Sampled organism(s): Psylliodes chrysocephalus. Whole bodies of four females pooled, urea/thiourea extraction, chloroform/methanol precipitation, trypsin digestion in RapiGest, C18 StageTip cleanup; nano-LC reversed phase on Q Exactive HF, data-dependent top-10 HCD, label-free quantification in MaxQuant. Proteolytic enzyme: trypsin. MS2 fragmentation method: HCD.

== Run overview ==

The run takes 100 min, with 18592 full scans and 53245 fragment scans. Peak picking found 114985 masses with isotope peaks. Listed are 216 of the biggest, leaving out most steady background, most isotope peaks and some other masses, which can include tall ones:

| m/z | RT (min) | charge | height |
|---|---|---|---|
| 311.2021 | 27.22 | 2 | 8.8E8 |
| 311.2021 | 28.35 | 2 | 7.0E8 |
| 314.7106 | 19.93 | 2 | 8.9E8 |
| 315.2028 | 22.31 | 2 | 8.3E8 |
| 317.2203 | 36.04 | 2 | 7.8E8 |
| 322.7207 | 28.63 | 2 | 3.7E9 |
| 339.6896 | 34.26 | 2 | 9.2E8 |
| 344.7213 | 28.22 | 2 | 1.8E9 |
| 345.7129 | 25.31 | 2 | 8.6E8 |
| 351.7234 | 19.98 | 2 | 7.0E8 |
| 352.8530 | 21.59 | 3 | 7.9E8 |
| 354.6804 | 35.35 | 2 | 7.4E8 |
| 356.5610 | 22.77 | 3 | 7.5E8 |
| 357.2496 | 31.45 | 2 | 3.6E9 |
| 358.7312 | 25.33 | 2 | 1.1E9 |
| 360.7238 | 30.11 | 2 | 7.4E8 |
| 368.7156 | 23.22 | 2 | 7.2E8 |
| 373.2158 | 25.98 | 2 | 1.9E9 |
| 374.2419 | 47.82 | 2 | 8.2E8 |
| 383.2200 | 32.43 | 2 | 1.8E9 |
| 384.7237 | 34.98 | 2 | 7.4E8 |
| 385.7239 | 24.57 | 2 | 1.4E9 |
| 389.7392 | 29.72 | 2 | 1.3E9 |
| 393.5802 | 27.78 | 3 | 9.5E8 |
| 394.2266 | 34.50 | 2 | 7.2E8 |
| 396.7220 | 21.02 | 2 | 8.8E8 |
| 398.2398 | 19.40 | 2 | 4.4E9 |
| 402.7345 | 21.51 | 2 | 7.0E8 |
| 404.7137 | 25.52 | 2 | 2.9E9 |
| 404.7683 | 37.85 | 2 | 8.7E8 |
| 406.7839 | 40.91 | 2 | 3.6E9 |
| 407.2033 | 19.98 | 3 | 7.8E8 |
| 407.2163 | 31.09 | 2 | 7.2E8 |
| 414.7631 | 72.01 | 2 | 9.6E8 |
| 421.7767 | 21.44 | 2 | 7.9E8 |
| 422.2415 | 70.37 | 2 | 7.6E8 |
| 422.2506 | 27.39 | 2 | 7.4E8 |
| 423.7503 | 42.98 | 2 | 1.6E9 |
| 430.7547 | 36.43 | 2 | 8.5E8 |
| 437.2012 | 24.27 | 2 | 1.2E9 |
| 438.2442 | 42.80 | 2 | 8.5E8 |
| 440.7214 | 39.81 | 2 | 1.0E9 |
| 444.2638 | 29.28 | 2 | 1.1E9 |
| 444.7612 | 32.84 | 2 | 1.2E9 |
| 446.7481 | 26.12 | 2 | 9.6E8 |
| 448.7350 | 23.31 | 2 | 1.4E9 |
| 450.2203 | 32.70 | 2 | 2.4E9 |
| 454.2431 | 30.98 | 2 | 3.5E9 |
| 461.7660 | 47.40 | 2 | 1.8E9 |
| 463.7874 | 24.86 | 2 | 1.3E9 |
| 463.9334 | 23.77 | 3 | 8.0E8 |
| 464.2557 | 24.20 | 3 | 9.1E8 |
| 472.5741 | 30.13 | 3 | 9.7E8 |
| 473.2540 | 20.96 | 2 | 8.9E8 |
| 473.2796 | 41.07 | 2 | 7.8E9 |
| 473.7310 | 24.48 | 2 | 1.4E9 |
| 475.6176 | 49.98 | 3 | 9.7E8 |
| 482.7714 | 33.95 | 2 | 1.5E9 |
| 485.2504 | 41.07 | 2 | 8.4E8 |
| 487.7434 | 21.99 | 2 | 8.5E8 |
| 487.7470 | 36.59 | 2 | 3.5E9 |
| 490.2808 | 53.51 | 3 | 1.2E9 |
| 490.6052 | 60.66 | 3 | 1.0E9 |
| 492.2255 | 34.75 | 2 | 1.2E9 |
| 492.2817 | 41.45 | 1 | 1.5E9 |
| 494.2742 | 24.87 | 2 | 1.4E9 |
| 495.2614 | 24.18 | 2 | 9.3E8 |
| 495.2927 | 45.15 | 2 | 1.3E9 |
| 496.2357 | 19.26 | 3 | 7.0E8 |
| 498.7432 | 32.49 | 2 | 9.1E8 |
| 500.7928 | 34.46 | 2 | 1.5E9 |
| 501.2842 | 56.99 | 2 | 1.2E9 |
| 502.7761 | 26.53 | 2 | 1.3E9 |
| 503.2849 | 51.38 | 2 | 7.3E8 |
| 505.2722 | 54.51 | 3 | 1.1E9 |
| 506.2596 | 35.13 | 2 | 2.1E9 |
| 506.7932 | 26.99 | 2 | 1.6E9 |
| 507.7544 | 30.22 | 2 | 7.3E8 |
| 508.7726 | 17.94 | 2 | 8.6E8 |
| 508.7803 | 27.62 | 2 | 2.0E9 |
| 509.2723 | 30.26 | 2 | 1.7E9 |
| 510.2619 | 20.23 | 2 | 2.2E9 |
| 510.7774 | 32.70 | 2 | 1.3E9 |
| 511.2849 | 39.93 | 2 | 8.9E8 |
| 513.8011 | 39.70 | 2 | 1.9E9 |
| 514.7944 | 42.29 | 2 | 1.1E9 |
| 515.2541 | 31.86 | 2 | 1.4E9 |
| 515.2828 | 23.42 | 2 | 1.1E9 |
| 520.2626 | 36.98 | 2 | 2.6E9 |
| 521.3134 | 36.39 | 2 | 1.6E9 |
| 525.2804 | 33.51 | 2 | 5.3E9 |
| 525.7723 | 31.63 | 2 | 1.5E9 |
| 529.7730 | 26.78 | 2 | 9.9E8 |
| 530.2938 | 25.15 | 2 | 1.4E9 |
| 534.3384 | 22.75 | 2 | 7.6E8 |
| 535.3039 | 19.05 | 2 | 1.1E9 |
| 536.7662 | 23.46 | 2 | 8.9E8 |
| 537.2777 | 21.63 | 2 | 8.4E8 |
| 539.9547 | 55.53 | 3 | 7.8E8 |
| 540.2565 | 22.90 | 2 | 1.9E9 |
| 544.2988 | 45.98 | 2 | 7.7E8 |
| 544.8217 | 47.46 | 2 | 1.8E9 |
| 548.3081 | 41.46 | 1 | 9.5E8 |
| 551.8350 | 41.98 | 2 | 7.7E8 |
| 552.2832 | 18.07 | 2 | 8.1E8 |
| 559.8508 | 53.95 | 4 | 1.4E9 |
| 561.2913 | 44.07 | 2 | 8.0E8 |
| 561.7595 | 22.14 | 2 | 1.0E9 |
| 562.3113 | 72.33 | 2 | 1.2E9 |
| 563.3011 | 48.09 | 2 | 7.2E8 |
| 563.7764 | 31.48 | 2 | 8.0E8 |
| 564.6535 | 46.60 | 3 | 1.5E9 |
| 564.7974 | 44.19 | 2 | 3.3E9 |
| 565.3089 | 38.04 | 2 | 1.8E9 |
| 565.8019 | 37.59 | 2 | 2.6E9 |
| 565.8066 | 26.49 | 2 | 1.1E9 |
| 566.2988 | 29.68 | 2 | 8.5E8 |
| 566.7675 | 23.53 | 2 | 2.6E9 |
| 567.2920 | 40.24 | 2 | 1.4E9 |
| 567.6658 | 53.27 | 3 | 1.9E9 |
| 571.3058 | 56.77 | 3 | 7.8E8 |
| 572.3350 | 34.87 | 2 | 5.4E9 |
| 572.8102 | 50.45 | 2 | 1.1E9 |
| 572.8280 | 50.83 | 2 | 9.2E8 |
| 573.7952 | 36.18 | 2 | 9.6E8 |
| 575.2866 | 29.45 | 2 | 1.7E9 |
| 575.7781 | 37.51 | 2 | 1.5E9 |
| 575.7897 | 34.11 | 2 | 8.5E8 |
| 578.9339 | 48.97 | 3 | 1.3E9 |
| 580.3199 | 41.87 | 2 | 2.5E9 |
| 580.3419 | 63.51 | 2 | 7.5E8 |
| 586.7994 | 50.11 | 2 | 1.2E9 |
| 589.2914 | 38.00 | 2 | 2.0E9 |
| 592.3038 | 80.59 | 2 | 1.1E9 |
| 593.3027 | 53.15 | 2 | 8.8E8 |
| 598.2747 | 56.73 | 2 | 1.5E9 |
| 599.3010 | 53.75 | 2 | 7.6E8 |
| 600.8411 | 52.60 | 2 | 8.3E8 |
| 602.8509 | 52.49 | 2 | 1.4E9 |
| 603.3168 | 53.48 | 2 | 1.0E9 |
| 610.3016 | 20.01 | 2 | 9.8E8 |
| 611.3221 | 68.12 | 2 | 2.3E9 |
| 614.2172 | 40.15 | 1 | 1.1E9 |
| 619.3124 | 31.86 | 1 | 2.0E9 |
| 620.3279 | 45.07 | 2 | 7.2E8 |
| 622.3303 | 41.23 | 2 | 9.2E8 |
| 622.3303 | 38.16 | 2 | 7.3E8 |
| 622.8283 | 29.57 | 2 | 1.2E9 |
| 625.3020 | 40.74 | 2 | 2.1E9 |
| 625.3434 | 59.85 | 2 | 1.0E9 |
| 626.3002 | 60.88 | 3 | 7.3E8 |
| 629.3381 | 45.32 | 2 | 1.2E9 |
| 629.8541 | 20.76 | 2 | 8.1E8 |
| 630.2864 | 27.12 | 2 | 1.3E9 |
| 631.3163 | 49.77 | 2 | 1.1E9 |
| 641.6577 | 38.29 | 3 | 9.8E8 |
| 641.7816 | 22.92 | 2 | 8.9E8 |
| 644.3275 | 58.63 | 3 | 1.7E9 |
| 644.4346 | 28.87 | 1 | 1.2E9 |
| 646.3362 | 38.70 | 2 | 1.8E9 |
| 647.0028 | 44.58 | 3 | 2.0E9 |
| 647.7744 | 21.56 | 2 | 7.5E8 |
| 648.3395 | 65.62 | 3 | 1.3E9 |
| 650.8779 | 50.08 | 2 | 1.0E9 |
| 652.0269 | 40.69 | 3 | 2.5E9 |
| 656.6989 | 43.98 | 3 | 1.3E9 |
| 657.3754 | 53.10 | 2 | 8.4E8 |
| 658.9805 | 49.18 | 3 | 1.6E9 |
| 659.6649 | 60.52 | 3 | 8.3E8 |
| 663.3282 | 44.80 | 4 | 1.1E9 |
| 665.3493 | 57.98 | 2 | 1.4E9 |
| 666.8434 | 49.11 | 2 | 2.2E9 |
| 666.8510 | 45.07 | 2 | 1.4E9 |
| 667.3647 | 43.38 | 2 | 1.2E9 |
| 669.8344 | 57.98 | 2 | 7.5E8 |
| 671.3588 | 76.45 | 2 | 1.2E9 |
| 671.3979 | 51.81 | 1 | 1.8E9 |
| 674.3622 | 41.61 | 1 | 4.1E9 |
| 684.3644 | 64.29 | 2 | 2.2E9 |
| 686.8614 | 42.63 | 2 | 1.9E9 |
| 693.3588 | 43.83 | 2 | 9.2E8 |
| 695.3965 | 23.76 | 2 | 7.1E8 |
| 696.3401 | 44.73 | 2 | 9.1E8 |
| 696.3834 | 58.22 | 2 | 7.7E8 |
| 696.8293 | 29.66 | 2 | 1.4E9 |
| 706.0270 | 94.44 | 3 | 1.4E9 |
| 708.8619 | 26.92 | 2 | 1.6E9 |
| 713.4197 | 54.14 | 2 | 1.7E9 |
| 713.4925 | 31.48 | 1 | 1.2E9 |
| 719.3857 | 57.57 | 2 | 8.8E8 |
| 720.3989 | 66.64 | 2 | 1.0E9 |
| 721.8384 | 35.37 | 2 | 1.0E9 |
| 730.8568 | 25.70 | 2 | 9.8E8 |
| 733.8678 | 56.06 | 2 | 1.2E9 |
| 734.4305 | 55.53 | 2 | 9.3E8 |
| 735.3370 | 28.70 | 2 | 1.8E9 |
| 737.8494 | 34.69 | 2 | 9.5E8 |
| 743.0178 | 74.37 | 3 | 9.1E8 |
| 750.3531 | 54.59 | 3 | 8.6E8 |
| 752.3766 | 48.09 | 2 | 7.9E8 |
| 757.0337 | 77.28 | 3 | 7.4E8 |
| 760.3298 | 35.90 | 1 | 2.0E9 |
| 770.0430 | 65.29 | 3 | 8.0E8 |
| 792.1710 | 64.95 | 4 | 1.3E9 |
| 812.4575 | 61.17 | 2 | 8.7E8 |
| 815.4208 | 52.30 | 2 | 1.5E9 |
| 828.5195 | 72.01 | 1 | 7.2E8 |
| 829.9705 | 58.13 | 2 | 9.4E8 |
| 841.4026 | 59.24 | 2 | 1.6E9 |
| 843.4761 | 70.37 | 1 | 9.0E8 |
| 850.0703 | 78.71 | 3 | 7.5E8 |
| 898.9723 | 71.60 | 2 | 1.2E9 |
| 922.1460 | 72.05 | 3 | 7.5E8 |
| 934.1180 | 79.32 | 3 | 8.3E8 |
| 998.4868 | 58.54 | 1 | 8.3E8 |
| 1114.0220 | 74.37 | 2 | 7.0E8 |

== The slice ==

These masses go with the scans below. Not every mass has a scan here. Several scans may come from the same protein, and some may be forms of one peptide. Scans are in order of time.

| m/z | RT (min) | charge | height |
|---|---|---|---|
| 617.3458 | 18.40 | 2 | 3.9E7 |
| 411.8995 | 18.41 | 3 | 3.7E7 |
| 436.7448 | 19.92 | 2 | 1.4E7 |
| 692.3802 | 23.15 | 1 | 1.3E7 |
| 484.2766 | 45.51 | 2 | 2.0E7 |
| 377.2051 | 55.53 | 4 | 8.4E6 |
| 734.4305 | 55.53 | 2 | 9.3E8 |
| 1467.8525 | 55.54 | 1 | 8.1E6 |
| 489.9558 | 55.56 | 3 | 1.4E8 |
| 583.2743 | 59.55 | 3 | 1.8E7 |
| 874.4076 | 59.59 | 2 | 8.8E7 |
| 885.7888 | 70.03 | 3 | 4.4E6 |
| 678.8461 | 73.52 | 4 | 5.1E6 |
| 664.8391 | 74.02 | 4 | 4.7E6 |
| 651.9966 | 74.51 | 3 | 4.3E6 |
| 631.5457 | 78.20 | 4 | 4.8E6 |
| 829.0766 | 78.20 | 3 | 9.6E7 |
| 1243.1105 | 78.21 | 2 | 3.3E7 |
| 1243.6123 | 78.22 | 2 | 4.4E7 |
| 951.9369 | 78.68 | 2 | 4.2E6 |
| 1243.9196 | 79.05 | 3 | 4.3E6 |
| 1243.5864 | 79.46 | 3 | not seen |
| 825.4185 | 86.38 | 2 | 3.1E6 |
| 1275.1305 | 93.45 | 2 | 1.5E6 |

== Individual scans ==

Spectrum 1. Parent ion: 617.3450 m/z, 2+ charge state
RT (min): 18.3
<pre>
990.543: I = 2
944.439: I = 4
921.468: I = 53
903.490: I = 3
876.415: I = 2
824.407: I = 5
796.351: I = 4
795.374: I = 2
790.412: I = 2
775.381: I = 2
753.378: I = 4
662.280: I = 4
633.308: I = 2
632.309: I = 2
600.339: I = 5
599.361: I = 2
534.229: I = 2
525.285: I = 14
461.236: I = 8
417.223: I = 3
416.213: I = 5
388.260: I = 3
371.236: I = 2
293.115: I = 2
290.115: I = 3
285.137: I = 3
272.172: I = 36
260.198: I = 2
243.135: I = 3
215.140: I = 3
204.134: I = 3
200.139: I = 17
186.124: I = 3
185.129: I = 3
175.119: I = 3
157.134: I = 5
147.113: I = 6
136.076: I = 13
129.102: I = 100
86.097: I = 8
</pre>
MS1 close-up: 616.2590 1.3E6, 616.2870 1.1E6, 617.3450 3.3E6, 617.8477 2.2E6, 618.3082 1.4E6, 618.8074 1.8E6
Match: LAKPASYDQIK
Confidence: 99%
Interpreted peaks: Imm-L/I 86.097; y1-H2O 129.102; Imm-Y 136.076; y1 147.113; a2 157.134; b2 185.129; y2 260.198; y8²⁺ 461.236; y9²⁺ 525.285; internal-PASYDQ 662.280; y6 753.378; y7 824.407; y8 921.468

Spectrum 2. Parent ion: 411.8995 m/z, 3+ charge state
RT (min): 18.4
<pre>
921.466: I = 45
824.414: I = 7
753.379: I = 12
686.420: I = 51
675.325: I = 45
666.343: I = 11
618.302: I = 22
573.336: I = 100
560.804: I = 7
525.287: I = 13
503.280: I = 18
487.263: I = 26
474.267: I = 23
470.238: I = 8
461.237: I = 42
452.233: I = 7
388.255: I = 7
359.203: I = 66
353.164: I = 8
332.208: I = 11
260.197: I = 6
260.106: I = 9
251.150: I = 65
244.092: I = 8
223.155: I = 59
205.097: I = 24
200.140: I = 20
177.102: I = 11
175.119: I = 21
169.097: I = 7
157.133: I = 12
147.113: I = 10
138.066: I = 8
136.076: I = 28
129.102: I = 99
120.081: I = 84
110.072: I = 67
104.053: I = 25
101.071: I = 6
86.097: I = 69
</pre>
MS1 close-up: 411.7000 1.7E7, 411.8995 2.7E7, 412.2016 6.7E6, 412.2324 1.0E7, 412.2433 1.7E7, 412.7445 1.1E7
Same neutral mass as scan 1, at another charge and at about the same time. Shared peaks include scan 1's y1, y2, y6, y7, y8, y8²⁺ and y9²⁺.
Match: LAKPASYDQIK
Confidence: 99%
Interpreted peaks: Imm-L/I 86.097; Imm-Q 101.071; y1-H2O 129.102; Imm-Y 136.076; y1 147.113; a2 157.133; y2 260.197; y3 388.255; y8-H2O²⁺ 452.233; y8²⁺ 461.237; y4 503.280; y9²⁺ 525.287; y10²⁺ 560.804; y5 666.343; y6 753.379; y7 824.414; y8 921.466

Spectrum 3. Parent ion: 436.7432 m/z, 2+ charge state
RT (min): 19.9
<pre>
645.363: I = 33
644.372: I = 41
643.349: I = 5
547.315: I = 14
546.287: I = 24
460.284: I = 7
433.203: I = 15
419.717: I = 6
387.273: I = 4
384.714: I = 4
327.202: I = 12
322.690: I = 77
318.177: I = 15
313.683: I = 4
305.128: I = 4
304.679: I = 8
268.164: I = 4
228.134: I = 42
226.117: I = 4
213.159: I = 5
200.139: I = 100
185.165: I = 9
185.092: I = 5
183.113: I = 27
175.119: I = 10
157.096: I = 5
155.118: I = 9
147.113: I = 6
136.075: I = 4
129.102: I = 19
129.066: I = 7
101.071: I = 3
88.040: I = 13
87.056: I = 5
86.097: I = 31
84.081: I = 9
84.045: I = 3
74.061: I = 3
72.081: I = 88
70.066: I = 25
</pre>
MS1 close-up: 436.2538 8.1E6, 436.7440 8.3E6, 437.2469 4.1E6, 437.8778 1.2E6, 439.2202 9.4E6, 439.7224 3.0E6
Match: NLVIN(deam)GNK
Confidence: 99%
Interpreted peaks: Imm-V 72.081; Imm-K-NH3 84.081; Imm-L/I 86.097; a1 87.056; y1-H2O 129.102; y1 147.113; internal-LV-CO 185.165; a2 200.139; internal-LV 213.159; b2 228.134; y3 318.177; b3 327.202; y4 433.203; y5 546.287

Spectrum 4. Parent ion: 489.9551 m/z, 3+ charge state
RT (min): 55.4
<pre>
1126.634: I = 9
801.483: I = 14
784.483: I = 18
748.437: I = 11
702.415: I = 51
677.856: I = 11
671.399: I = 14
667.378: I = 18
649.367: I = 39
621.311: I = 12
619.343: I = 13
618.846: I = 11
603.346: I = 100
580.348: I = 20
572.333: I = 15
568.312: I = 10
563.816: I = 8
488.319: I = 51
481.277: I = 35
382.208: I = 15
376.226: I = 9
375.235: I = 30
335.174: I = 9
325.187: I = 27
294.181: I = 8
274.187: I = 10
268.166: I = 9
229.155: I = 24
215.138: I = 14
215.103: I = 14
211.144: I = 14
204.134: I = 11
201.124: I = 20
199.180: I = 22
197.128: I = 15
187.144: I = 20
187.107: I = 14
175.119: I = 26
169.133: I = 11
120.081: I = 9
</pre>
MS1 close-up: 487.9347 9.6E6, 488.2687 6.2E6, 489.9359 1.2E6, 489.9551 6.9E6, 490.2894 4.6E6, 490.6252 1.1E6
Match: VPVANVSVVDLTVR
Confidence: 98%
Interpreted peaks: a2 169.133; y1 175.119; internal-VS 187.107; internal-LT-CO 187.144; b2 197.128; internal-TV 201.124; internal-VD 215.103; internal-LT 215.138; internal-PVA 268.166; y2 274.187; y3 375.235; internal-PVAN 382.208; b5 481.277; y4 488.319; internal-PVANVS 568.312; b6 580.348; y5 603.346; b7-H2O 649.367; b7 667.378; y6 702.415; b8-H2O 748.437; y7 801.483

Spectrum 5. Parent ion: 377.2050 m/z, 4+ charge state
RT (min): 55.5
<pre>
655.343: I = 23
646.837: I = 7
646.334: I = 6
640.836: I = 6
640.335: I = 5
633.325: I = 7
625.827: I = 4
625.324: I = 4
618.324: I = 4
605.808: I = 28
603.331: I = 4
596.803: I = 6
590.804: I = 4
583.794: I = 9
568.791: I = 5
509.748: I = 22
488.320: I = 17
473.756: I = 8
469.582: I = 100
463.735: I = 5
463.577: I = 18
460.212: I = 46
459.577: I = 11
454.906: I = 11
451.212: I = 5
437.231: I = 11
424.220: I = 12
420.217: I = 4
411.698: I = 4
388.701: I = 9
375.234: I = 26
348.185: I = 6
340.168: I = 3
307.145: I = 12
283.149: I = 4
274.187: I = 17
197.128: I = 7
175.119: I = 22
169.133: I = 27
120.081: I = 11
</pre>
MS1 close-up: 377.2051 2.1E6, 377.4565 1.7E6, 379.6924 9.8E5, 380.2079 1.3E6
Compared with scan 4, the neutral mass is about 37.95 Da heavier. Recurring here: that scan's b2, y1, y2, y3 and y4.
Match: VPVANVSVVDLTVR + a calcium ion in place of two protons (+37.947 Da) (site open)
Confidence: 90%
Interpreted peaks: a2 169.133; y1 175.119; b2 197.128; y2 274.187; y3 375.234; y7²⁺ 420.217; y8²⁺ 463.735; y4 488.320; y11-H2O²⁺ 596.803; y11²⁺ 605.808; y12-H2O²⁺ 646.334; y12-H2O²⁺ iso1 646.837; y12²⁺ 655.343

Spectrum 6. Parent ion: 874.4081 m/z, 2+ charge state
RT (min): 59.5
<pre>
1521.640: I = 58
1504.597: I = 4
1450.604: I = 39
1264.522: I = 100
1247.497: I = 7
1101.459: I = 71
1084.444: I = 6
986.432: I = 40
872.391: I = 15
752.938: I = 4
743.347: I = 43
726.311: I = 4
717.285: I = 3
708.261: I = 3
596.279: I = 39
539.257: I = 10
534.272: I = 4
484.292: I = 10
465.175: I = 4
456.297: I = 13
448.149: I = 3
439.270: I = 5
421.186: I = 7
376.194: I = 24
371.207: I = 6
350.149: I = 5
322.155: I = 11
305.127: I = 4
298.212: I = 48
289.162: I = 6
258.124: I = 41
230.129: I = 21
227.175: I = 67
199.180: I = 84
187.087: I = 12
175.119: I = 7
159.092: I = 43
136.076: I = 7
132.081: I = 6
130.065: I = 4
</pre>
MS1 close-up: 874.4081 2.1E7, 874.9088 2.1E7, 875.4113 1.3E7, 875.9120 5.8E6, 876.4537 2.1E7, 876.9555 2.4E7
Match: LIAWYDNEFGYSNR
Confidence: 99%
Interpreted peaks: Imm-Y 136.076; Imm-W 159.092; y1 175.119; a2 199.180; b2 227.175; internal-AW-CO 230.129; internal-AW 258.124; y2 289.162; b3 298.212; internal-WY-CO 322.155; internal-WY 350.149; internal-IAW 371.207; y3 376.194; internal-AWY 421.186; a4 456.297; internal-WYD 465.175; b4 484.292; internal-IAWY 534.272; y4 539.257; y5 596.279; y11-NH3²⁺ 717.285; y6 743.347; y7 872.391; y8 986.432; y9 1101.459; y10-NH3 1247.497; y10 1264.522; y11 1450.604; y12 1521.640

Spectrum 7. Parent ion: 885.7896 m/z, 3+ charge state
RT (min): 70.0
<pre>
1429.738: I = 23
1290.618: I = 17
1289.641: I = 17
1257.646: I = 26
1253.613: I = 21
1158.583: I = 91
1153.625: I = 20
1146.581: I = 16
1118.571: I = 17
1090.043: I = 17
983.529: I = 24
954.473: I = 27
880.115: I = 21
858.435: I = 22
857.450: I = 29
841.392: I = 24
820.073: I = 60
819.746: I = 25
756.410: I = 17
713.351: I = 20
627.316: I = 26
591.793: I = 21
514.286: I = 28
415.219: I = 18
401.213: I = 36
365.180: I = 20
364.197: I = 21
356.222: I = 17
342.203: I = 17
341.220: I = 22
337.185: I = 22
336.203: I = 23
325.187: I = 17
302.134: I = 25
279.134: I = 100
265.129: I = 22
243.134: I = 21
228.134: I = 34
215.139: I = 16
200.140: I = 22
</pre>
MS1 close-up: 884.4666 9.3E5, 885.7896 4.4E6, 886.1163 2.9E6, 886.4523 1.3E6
Match: VVHDNFEIVEALMTTVHATTATQK
Confidence: 90%
Interpreted peaks: b3 336.203; b10²⁺ 591.793; b11²⁺ 627.316; y22³⁺ 819.746; b7 841.392; y8 857.450; precursor-NH3³⁺ 880.115; b8 954.473; b11 1253.613; y12 1289.641
Apparently also in the isolation window: TAEIVVPDIGQSDWIK (2+, m/z 885.97): b3 302.134; b4 415.219; b5 514.286; y10 1158.583; y11 1257.646

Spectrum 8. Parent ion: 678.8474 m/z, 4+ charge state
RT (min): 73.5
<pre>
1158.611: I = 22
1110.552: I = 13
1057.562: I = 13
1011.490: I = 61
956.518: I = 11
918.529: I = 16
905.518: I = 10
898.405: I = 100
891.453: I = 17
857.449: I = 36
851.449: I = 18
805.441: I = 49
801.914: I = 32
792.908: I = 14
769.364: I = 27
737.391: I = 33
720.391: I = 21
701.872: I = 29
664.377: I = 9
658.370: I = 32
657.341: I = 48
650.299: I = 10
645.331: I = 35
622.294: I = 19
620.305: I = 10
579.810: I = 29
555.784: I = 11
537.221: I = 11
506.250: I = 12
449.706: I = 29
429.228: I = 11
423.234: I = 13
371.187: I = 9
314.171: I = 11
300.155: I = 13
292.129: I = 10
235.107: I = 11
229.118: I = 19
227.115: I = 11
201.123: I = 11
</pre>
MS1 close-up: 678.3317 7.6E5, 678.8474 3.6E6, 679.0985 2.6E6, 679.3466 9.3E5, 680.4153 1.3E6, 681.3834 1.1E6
Match: VVH(cam)DNFEIVEALMTTVHATTATQK
Confidence: 30%
Next best: (cam)-VVHDNFEIVEALMTTVHATTATQK [25%]
These differ only in where the modification sits.
Interpreted peaks for the leading candidate: internal-TV 201.123; internal-VE 229.118; internal-VEA 300.155; internal-EAL 314.171; y8²⁺ 429.228; b7²⁺ 449.706; b8²⁺ 506.250; b9²⁺ 555.784; y11²⁺ 579.810; b10²⁺ 620.305; b5 622.294; y12²⁺ 645.331; y13²⁺ 701.872; y7 720.391; y14²⁺ 737.391; b6 769.364; y15-H2O²⁺ 792.908; y15²⁺ 801.914; y16²⁺ 851.449; y8 857.449; b7 898.405; y9 956.518; b8 1011.490; y10 1057.562; b9 1110.552; y11 1158.611

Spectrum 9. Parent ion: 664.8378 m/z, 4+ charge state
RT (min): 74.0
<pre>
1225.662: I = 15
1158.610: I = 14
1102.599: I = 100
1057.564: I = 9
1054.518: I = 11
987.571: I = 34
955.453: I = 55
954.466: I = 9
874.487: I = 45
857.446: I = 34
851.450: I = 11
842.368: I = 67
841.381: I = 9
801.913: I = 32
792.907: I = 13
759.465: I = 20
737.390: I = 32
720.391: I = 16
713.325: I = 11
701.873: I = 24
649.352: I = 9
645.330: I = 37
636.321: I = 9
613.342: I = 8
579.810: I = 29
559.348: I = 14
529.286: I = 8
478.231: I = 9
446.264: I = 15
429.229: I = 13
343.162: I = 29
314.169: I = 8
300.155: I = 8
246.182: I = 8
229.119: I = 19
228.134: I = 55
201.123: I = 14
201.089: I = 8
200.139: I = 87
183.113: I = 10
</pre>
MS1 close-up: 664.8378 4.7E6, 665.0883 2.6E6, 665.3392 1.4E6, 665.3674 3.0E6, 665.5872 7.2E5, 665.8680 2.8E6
Against scan 7, the neutral mass is about 0.98 Da heavier. The peaks in common include that scan's y8. Moved by the same mass: scan 7's b7 to 842.368, b8 to 955.453.
Match: VVHDN(deam)FEIVEALMTTVHATTATQK
Confidence: 90%
Interpreted peaks: internal-TV-H2O 183.113; internal-EA 201.089; internal-TV 201.123; internal-VE 229.119; internal-VEA 300.155; internal-EAL 314.169; y8²⁺ 429.229; b8²⁺ 478.231; y10²⁺ 529.286; y11²⁺ 579.810; y12-H2O²⁺ 636.321; y12²⁺ 645.330; y6 649.352; y13²⁺ 701.873; b6 713.325; y7 720.391; y14²⁺ 737.390; y15-H2O²⁺ 792.907; y15²⁺ 801.913; b7 842.368; y16²⁺ 851.450; y8 857.446; b8 955.453; b9 1054.518; y10 1057.564; y11 1158.610

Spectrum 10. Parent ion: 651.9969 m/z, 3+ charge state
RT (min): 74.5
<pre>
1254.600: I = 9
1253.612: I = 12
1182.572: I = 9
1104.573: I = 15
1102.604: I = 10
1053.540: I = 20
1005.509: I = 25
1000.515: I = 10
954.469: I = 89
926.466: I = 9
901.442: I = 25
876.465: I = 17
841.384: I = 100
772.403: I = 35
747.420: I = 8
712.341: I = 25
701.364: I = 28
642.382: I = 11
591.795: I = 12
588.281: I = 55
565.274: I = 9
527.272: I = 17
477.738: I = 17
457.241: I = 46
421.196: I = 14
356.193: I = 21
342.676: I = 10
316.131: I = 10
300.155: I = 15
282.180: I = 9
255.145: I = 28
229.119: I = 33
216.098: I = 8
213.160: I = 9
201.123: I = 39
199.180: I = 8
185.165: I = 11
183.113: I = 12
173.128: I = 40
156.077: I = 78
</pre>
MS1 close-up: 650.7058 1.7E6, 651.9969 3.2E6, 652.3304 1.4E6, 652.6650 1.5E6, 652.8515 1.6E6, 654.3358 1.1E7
Against scan 7, this peptide measures about 701.38 Da lighter. Shared peaks include scan 7's b7, b8, b10²⁺ and b11. Shifted by that mass: that scan's y8 to 156.077 (y1 here).
Match: VVHDNFEIVEALMTTVH
Confidence: 99%
Interpreted peaks: y1 156.077; internal-TV-CO 173.128; internal-TV-H2O 183.113; internal-IV-CO 185.165; internal-TV 201.123; internal-IV 213.160; internal-VE 229.119; y2 255.145; internal-VEA 300.155; y3 356.193; b7²⁺ 421.196; y4 457.241; b8²⁺ 477.738; b9²⁺ 527.272; b5 565.274; y5 588.281; b10²⁺ 591.795; y6 701.364; b6 712.341; y7 772.403; b7 841.384; y8 901.442; b8 954.469; y9 1000.515; b9 1053.540; b10 1182.572; b11 1253.612

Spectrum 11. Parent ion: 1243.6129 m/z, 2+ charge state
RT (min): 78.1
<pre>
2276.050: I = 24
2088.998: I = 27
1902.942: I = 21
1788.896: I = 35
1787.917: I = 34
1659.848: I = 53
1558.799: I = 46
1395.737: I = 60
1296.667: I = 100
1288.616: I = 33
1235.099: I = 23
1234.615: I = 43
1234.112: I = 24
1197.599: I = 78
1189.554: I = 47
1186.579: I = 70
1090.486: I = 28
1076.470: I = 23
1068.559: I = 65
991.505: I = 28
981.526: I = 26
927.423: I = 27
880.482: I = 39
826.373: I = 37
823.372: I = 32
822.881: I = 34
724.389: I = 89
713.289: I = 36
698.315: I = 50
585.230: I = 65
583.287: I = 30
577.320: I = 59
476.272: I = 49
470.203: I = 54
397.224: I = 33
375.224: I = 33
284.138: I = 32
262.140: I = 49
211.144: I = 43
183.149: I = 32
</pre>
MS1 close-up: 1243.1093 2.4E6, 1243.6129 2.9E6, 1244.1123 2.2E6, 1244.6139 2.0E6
Match: IPWGEDGATYVVESTGVFTTIDK via the M+1 peak
Confidence: 99%
Interpreted peaks: a2 183.149; b2 211.144; y2 262.140; internal-PW 284.138; y3 375.224; b3 397.224; internal-PWGE 470.203; y4 476.272; y5 577.320; b5 583.287; internal-PWGED 585.230; b6 698.315; y6 724.389; b8 826.373; y8 880.482; b9 927.423; y9 981.526; y10 1068.559; b10 1090.486; y22²⁺ 1186.579; b11 1189.554; y11 1197.599; precursor-H2O²⁺ 1234.112; precursor-H2O²⁺ iso1 1234.615; b12 1288.616; y12 1296.667; y13 1395.737; y14 1558.799; y15 1659.848; y17 1787.917; y18 1902.942; y20 2088.998

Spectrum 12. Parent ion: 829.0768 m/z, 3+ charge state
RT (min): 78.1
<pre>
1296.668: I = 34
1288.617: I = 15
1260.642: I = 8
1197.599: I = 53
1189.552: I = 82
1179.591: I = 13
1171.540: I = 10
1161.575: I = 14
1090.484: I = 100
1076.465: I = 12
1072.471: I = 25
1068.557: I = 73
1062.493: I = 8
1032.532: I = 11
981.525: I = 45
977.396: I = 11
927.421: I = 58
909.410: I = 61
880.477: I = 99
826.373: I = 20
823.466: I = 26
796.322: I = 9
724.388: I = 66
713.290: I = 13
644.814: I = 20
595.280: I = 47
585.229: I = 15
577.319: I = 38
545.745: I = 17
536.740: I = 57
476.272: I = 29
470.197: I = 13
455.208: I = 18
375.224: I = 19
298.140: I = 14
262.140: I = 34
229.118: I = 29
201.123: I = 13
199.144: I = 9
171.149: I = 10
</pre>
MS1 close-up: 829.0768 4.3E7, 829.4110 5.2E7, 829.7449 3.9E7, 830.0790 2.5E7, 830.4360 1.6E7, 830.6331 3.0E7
Match: IPWGEDGATYVVESTGVFTTIDK
Confidence: 98%
Interpreted peaks: internal-VV-CO 171.149; internal-VV 199.144; internal-VE-CO 201.123; internal-VE 229.118; y2 262.140; y3 375.224; y4 476.272; y5 577.319; internal-PWGED 585.229; y6 724.388; b8 826.373; y8 880.477; b9-H2O 909.410; b9 927.421; y9 981.525; a10 1062.493; y10 1068.557; b10-H2O 1072.471; b10 1090.484; b11-H2O 1171.540; y11-H2O 1179.591; b11 1189.552; y11 1197.599; b12 1288.617; y12 1296.668

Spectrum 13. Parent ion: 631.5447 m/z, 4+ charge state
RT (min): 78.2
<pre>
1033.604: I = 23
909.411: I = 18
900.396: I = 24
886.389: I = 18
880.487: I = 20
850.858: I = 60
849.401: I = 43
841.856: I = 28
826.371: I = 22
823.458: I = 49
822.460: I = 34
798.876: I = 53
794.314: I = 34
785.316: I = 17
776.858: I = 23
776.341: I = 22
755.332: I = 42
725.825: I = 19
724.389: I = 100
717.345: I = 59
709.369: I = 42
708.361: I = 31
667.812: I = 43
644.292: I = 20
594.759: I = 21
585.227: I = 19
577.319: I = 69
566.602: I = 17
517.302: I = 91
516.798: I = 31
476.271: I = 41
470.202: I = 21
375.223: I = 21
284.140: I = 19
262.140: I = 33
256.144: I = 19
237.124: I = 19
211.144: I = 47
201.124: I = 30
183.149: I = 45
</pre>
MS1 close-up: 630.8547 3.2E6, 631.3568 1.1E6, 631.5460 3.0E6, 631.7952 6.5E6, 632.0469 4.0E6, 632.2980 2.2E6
Compared with scan 12, the neutral mass is about 37.94 Da heavier. Recurring here: scan 12's b8, y2, y3, y4, y5 and y6.
Match: IPWGEDGATYVVESTGVFTTIDK, carrying a calcium ion in place of two protons (+37.947 Da) at an undetermined site
Confidence: 90%
Interpreted peaks: a2 183.149; b2 211.144; internal-PW-CO 256.144; y2 262.140; internal-PW 284.140; y3 375.223; internal-PWGE 470.202; y4 476.271; y5 577.319; internal-PWGED 585.227; y12²⁺ 667.812; y13²⁺ 717.345; y6 724.389; b7 755.332; y14²⁺ 798.876; y7 823.458; b8 826.371; y15²⁺ 849.401; b9-H2O 909.411

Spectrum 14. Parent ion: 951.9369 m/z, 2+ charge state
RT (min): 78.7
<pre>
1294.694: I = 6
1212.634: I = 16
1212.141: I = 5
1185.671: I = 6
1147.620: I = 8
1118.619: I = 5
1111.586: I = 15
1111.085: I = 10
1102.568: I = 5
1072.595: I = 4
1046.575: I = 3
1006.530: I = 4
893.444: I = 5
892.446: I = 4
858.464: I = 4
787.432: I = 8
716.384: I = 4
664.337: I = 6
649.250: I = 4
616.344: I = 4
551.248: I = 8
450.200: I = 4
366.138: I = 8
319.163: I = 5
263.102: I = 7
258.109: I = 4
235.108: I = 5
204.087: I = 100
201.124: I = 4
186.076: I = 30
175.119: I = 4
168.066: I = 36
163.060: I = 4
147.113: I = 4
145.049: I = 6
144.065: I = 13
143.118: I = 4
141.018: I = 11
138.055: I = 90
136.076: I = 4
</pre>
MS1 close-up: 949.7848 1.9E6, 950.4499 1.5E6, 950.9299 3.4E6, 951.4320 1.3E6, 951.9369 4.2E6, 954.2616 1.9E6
Match: DDHSSVFDAAAGIQLNDK
Confidence: 50%
Interpreted peaks: y1 147.113; y7 787.432; y8 858.464

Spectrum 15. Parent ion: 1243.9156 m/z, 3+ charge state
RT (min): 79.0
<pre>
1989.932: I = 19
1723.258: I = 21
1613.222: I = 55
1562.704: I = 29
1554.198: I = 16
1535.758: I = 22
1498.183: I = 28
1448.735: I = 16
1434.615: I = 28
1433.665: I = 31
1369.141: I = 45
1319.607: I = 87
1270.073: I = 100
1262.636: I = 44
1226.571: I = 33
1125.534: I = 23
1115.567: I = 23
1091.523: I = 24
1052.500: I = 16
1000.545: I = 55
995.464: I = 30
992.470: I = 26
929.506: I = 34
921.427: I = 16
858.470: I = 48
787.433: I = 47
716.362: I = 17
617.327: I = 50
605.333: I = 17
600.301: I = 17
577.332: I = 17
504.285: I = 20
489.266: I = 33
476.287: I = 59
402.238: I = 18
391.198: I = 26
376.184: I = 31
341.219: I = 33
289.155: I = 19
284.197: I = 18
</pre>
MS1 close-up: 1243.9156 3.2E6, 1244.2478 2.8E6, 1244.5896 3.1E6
Match: GILGYTEEEVVSSDFISDDHSSVFDAAAGIQLNDK via the M+1 peak
Confidence: 99%
Interpreted peaks: b3 284.197; b4 341.219; y3 376.184; a5 476.287; y4 489.266; b5 504.285; a6 577.332; y5-NH3 600.301; b6 605.333; y5 617.327; b7-H2O 716.362; y7 787.433; y8 858.470; y9 929.506; b9 992.470; y19²⁺ 995.464; y10 1000.545; b10 1091.523; y11 1115.567; y21²⁺ 1125.534; y23²⁺ 1226.571; y12 1262.636; y24²⁺ 1270.073; y25²⁺ 1319.607; y26²⁺ 1369.141; y27²⁺ 1433.665; y14 1448.735; y28²⁺ 1498.183; y15 1535.758; y29-NH3²⁺ 1554.198; y29²⁺ 1562.704; y30²⁺ 1613.222; y32²⁺ 1723.258; y19 1989.932

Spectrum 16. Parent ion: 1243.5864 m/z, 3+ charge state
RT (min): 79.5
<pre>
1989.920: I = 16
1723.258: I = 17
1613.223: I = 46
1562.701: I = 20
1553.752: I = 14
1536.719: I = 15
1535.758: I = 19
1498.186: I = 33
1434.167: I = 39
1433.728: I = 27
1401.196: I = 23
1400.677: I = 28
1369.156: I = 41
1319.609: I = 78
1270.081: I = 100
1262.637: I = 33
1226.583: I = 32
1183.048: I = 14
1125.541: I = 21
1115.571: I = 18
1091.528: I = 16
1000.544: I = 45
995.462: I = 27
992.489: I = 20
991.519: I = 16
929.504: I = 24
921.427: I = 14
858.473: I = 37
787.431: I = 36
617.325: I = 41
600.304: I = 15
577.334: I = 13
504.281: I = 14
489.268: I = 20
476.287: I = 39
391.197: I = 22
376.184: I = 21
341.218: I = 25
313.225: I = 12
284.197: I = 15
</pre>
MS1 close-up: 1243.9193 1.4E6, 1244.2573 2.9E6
Match: GILGYTEEEVVSSDFISDDHSSVFDAAAGIQLNDK
Confidence: 99%
Interpreted peaks: b3 284.197; a4 313.225; b4 341.218; y3 376.184; a5 476.287; y4 489.268; b5 504.281; y5-NH3 600.304; y5 617.325; y7 787.431; y8 858.473; y9 929.504; y19²⁺ 995.462; y10 1000.544; b10 1091.528; y11 1115.571; y21²⁺ 1125.541; y22²⁺ 1183.048; y23²⁺ 1226.583; y12 1262.637; y24²⁺ 1270.081; y25²⁺ 1319.609; y26²⁺ 1369.156; y28²⁺ 1498.186; y15 1535.758; y29²⁺ 1562.701; y30²⁺ 1613.223; y32²⁺ 1723.258; y19 1989.920

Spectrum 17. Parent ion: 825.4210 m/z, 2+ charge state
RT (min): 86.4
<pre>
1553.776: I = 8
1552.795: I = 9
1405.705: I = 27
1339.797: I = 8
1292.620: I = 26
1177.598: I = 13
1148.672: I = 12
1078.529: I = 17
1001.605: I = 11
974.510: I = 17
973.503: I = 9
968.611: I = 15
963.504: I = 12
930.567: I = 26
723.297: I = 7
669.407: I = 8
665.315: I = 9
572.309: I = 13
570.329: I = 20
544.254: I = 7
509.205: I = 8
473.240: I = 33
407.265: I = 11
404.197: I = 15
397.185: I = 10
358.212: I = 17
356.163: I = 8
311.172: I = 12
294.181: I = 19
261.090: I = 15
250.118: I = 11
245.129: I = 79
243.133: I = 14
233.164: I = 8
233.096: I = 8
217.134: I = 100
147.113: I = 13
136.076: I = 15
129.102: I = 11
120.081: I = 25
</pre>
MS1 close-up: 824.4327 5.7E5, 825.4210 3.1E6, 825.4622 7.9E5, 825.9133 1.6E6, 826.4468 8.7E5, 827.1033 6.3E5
Match: PFLDVDYMVYLFK
Confidence: 99%
Interpreted peaks: Imm-F 120.081; y1-H2O 129.102; Imm-Y 136.076; y1 147.113; a2 217.134; b2 245.129; y2 294.181; b3 358.212; y3 407.265; b4 473.240; internal-VDYM 509.205; y4 570.329; b5 572.309; y7 963.504; y8 1078.529; y9 1177.598; y10 1292.620; y11 1405.705

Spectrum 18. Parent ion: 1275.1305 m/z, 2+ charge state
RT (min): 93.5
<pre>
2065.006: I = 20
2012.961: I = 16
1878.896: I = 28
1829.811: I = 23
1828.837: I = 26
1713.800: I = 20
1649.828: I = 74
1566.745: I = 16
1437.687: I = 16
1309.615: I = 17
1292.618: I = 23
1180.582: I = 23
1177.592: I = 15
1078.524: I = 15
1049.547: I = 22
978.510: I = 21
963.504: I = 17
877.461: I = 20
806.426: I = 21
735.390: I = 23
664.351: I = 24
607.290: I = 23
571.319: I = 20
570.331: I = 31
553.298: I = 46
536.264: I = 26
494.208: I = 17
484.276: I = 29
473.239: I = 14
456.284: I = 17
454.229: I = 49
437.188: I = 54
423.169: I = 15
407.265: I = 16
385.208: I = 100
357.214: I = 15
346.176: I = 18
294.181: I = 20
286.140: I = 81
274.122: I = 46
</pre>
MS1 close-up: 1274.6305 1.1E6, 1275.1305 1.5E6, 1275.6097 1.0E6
Match: GVEVVSVNDPFLDVDYMVYLFK via the M+1 peak
Confidence: 85%
Interpreted peaks: b3 286.140; y2 294.181; a4 357.214; b4 385.208; y3 407.265; a5 456.284; internal-DPFL 473.239; b5 484.276; b6-H2O 553.298; y4 570.331; y7 963.504; y8 1078.524; y9 1177.592; y10 1292.618; y13 1649.828; y15 1878.896; y17 2065.006

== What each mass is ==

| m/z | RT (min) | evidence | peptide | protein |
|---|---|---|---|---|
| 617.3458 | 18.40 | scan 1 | LAKPASYDQIK | Glyceraldehyde-3-phosphate dehydrogenase (A0A9P0CV10) |
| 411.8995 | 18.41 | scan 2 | LAKPASYDQIK | Glyceraldehyde-3-phosphate dehydrogenase (A0A9P0CV10) |
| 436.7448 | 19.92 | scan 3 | NLVIN(deam)GNK | Glyceraldehyde-3-phosphate dehydrogenase (A0A9P0CV10) |
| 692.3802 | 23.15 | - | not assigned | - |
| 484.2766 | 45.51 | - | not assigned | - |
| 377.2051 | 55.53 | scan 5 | VPVANVSVVDLTVR + a calcium ion in place of two protons (+37.947 Da) (site open) | Glyceraldehyde-3-phosphate dehydrogenase (A0A9P0CV10) |
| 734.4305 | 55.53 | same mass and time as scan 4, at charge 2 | VPVANVSVVDLTVR | Glyceraldehyde-3-phosphate dehydrogenase (A0A9P0CV10) |
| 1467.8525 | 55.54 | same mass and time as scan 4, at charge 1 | VPVANVSVVDLTVR | Glyceraldehyde-3-phosphate dehydrogenase (A0A9P0CV10) |
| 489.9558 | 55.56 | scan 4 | VPVANVSVVDLTVR | Glyceraldehyde-3-phosphate dehydrogenase (A0A9P0CV10) |
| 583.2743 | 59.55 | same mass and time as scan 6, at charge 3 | LIAWYDNEFGYSNR | Glyceraldehyde-3-phosphate dehydrogenase (A0A9P0CV10) |
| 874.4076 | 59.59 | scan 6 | LIAWYDNEFGYSNR | Glyceraldehyde-3-phosphate dehydrogenase (A0A9P0CV10) |
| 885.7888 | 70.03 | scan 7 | VVHDNFEIVEALMTTVHATTATQK | Glyceraldehyde-3-phosphate dehydrogenase (A0A9P0CV10) |
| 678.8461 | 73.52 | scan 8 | VVH(cam)DNFEIVEALMTTVHATTATQK (only a guess) | Glyceraldehyde-3-phosphate dehydrogenase (A0A9P0CV10), if the peptide is right |
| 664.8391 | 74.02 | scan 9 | VVHDN(deam)FEIVEALMTTVHATTATQK | Glyceraldehyde-3-phosphate dehydrogenase (A0A9P0CV10) |
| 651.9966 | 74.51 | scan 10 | VVHDNFEIVEALMTTVH | Glyceraldehyde-3-phosphate dehydrogenase (A0A9P0CV10) |
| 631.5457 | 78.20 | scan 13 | IPWGEDGATYVVESTGVFTTIDK with a calcium ion in place of two protons (+37.947 Da) (unlocalised) | Glyceraldehyde-3-phosphate dehydrogenase (A0A9P0CV10) |
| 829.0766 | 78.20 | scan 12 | IPWGEDGATYVVESTGVFTTIDK | Glyceraldehyde-3-phosphate dehydrogenase (A0A9P0CV10) |
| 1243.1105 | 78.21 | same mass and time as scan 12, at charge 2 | IPWGEDGATYVVESTGVFTTIDK | Glyceraldehyde-3-phosphate dehydrogenase (A0A9P0CV10) |
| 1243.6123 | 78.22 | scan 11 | IPWGEDGATYVVESTGVFTTIDK via the M+1 peak | Glyceraldehyde-3-phosphate dehydrogenase (A0A9P0CV10) |
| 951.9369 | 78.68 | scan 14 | DDHSSVFDAAAGIQLNDK (uncertain) | Glyceraldehyde-3-phosphate dehydrogenase (A0A9P0CV10), if the peptide is right |
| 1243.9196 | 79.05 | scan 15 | GILGYTEEEVVSSDFISDDHSSVFDAAAGIQLNDK via the M+1 peak | Glyceraldehyde-3-phosphate dehydrogenase (A0A9P0CV10) |
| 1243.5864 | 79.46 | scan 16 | GILGYTEEEVVSSDFISDDHSSVFDAAAGIQLNDK | Glyceraldehyde-3-phosphate dehydrogenase (A0A9P0CV10) |
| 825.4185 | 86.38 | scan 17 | PFLDVDYMVYLFK | Glyceraldehyde-3-phosphate dehydrogenase (A0A9P0CV10) |
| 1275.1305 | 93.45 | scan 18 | GVEVVSVNDPFLDVDYMVYLFK via the M+1 peak | Glyceraldehyde-3-phosphate dehydrogenase (A0A9P0CV10) |

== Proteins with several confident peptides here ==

- Scans 1, 2, 3, 4, 5, 6, 7, 9, 10, 11, 12, 13, 15, 16, 17 and 18: 10 peptides of Glyceraldehyde-3-phosphate dehydrogenase (PSYICH_LOCUS6819, A0A9P0CV10). These scans cover residues 24-45, 63-70, 82-104, 160-183, 232-256, 269-303 and 307-320 of its 333 residues. Scans 8 and 14 may belong here too.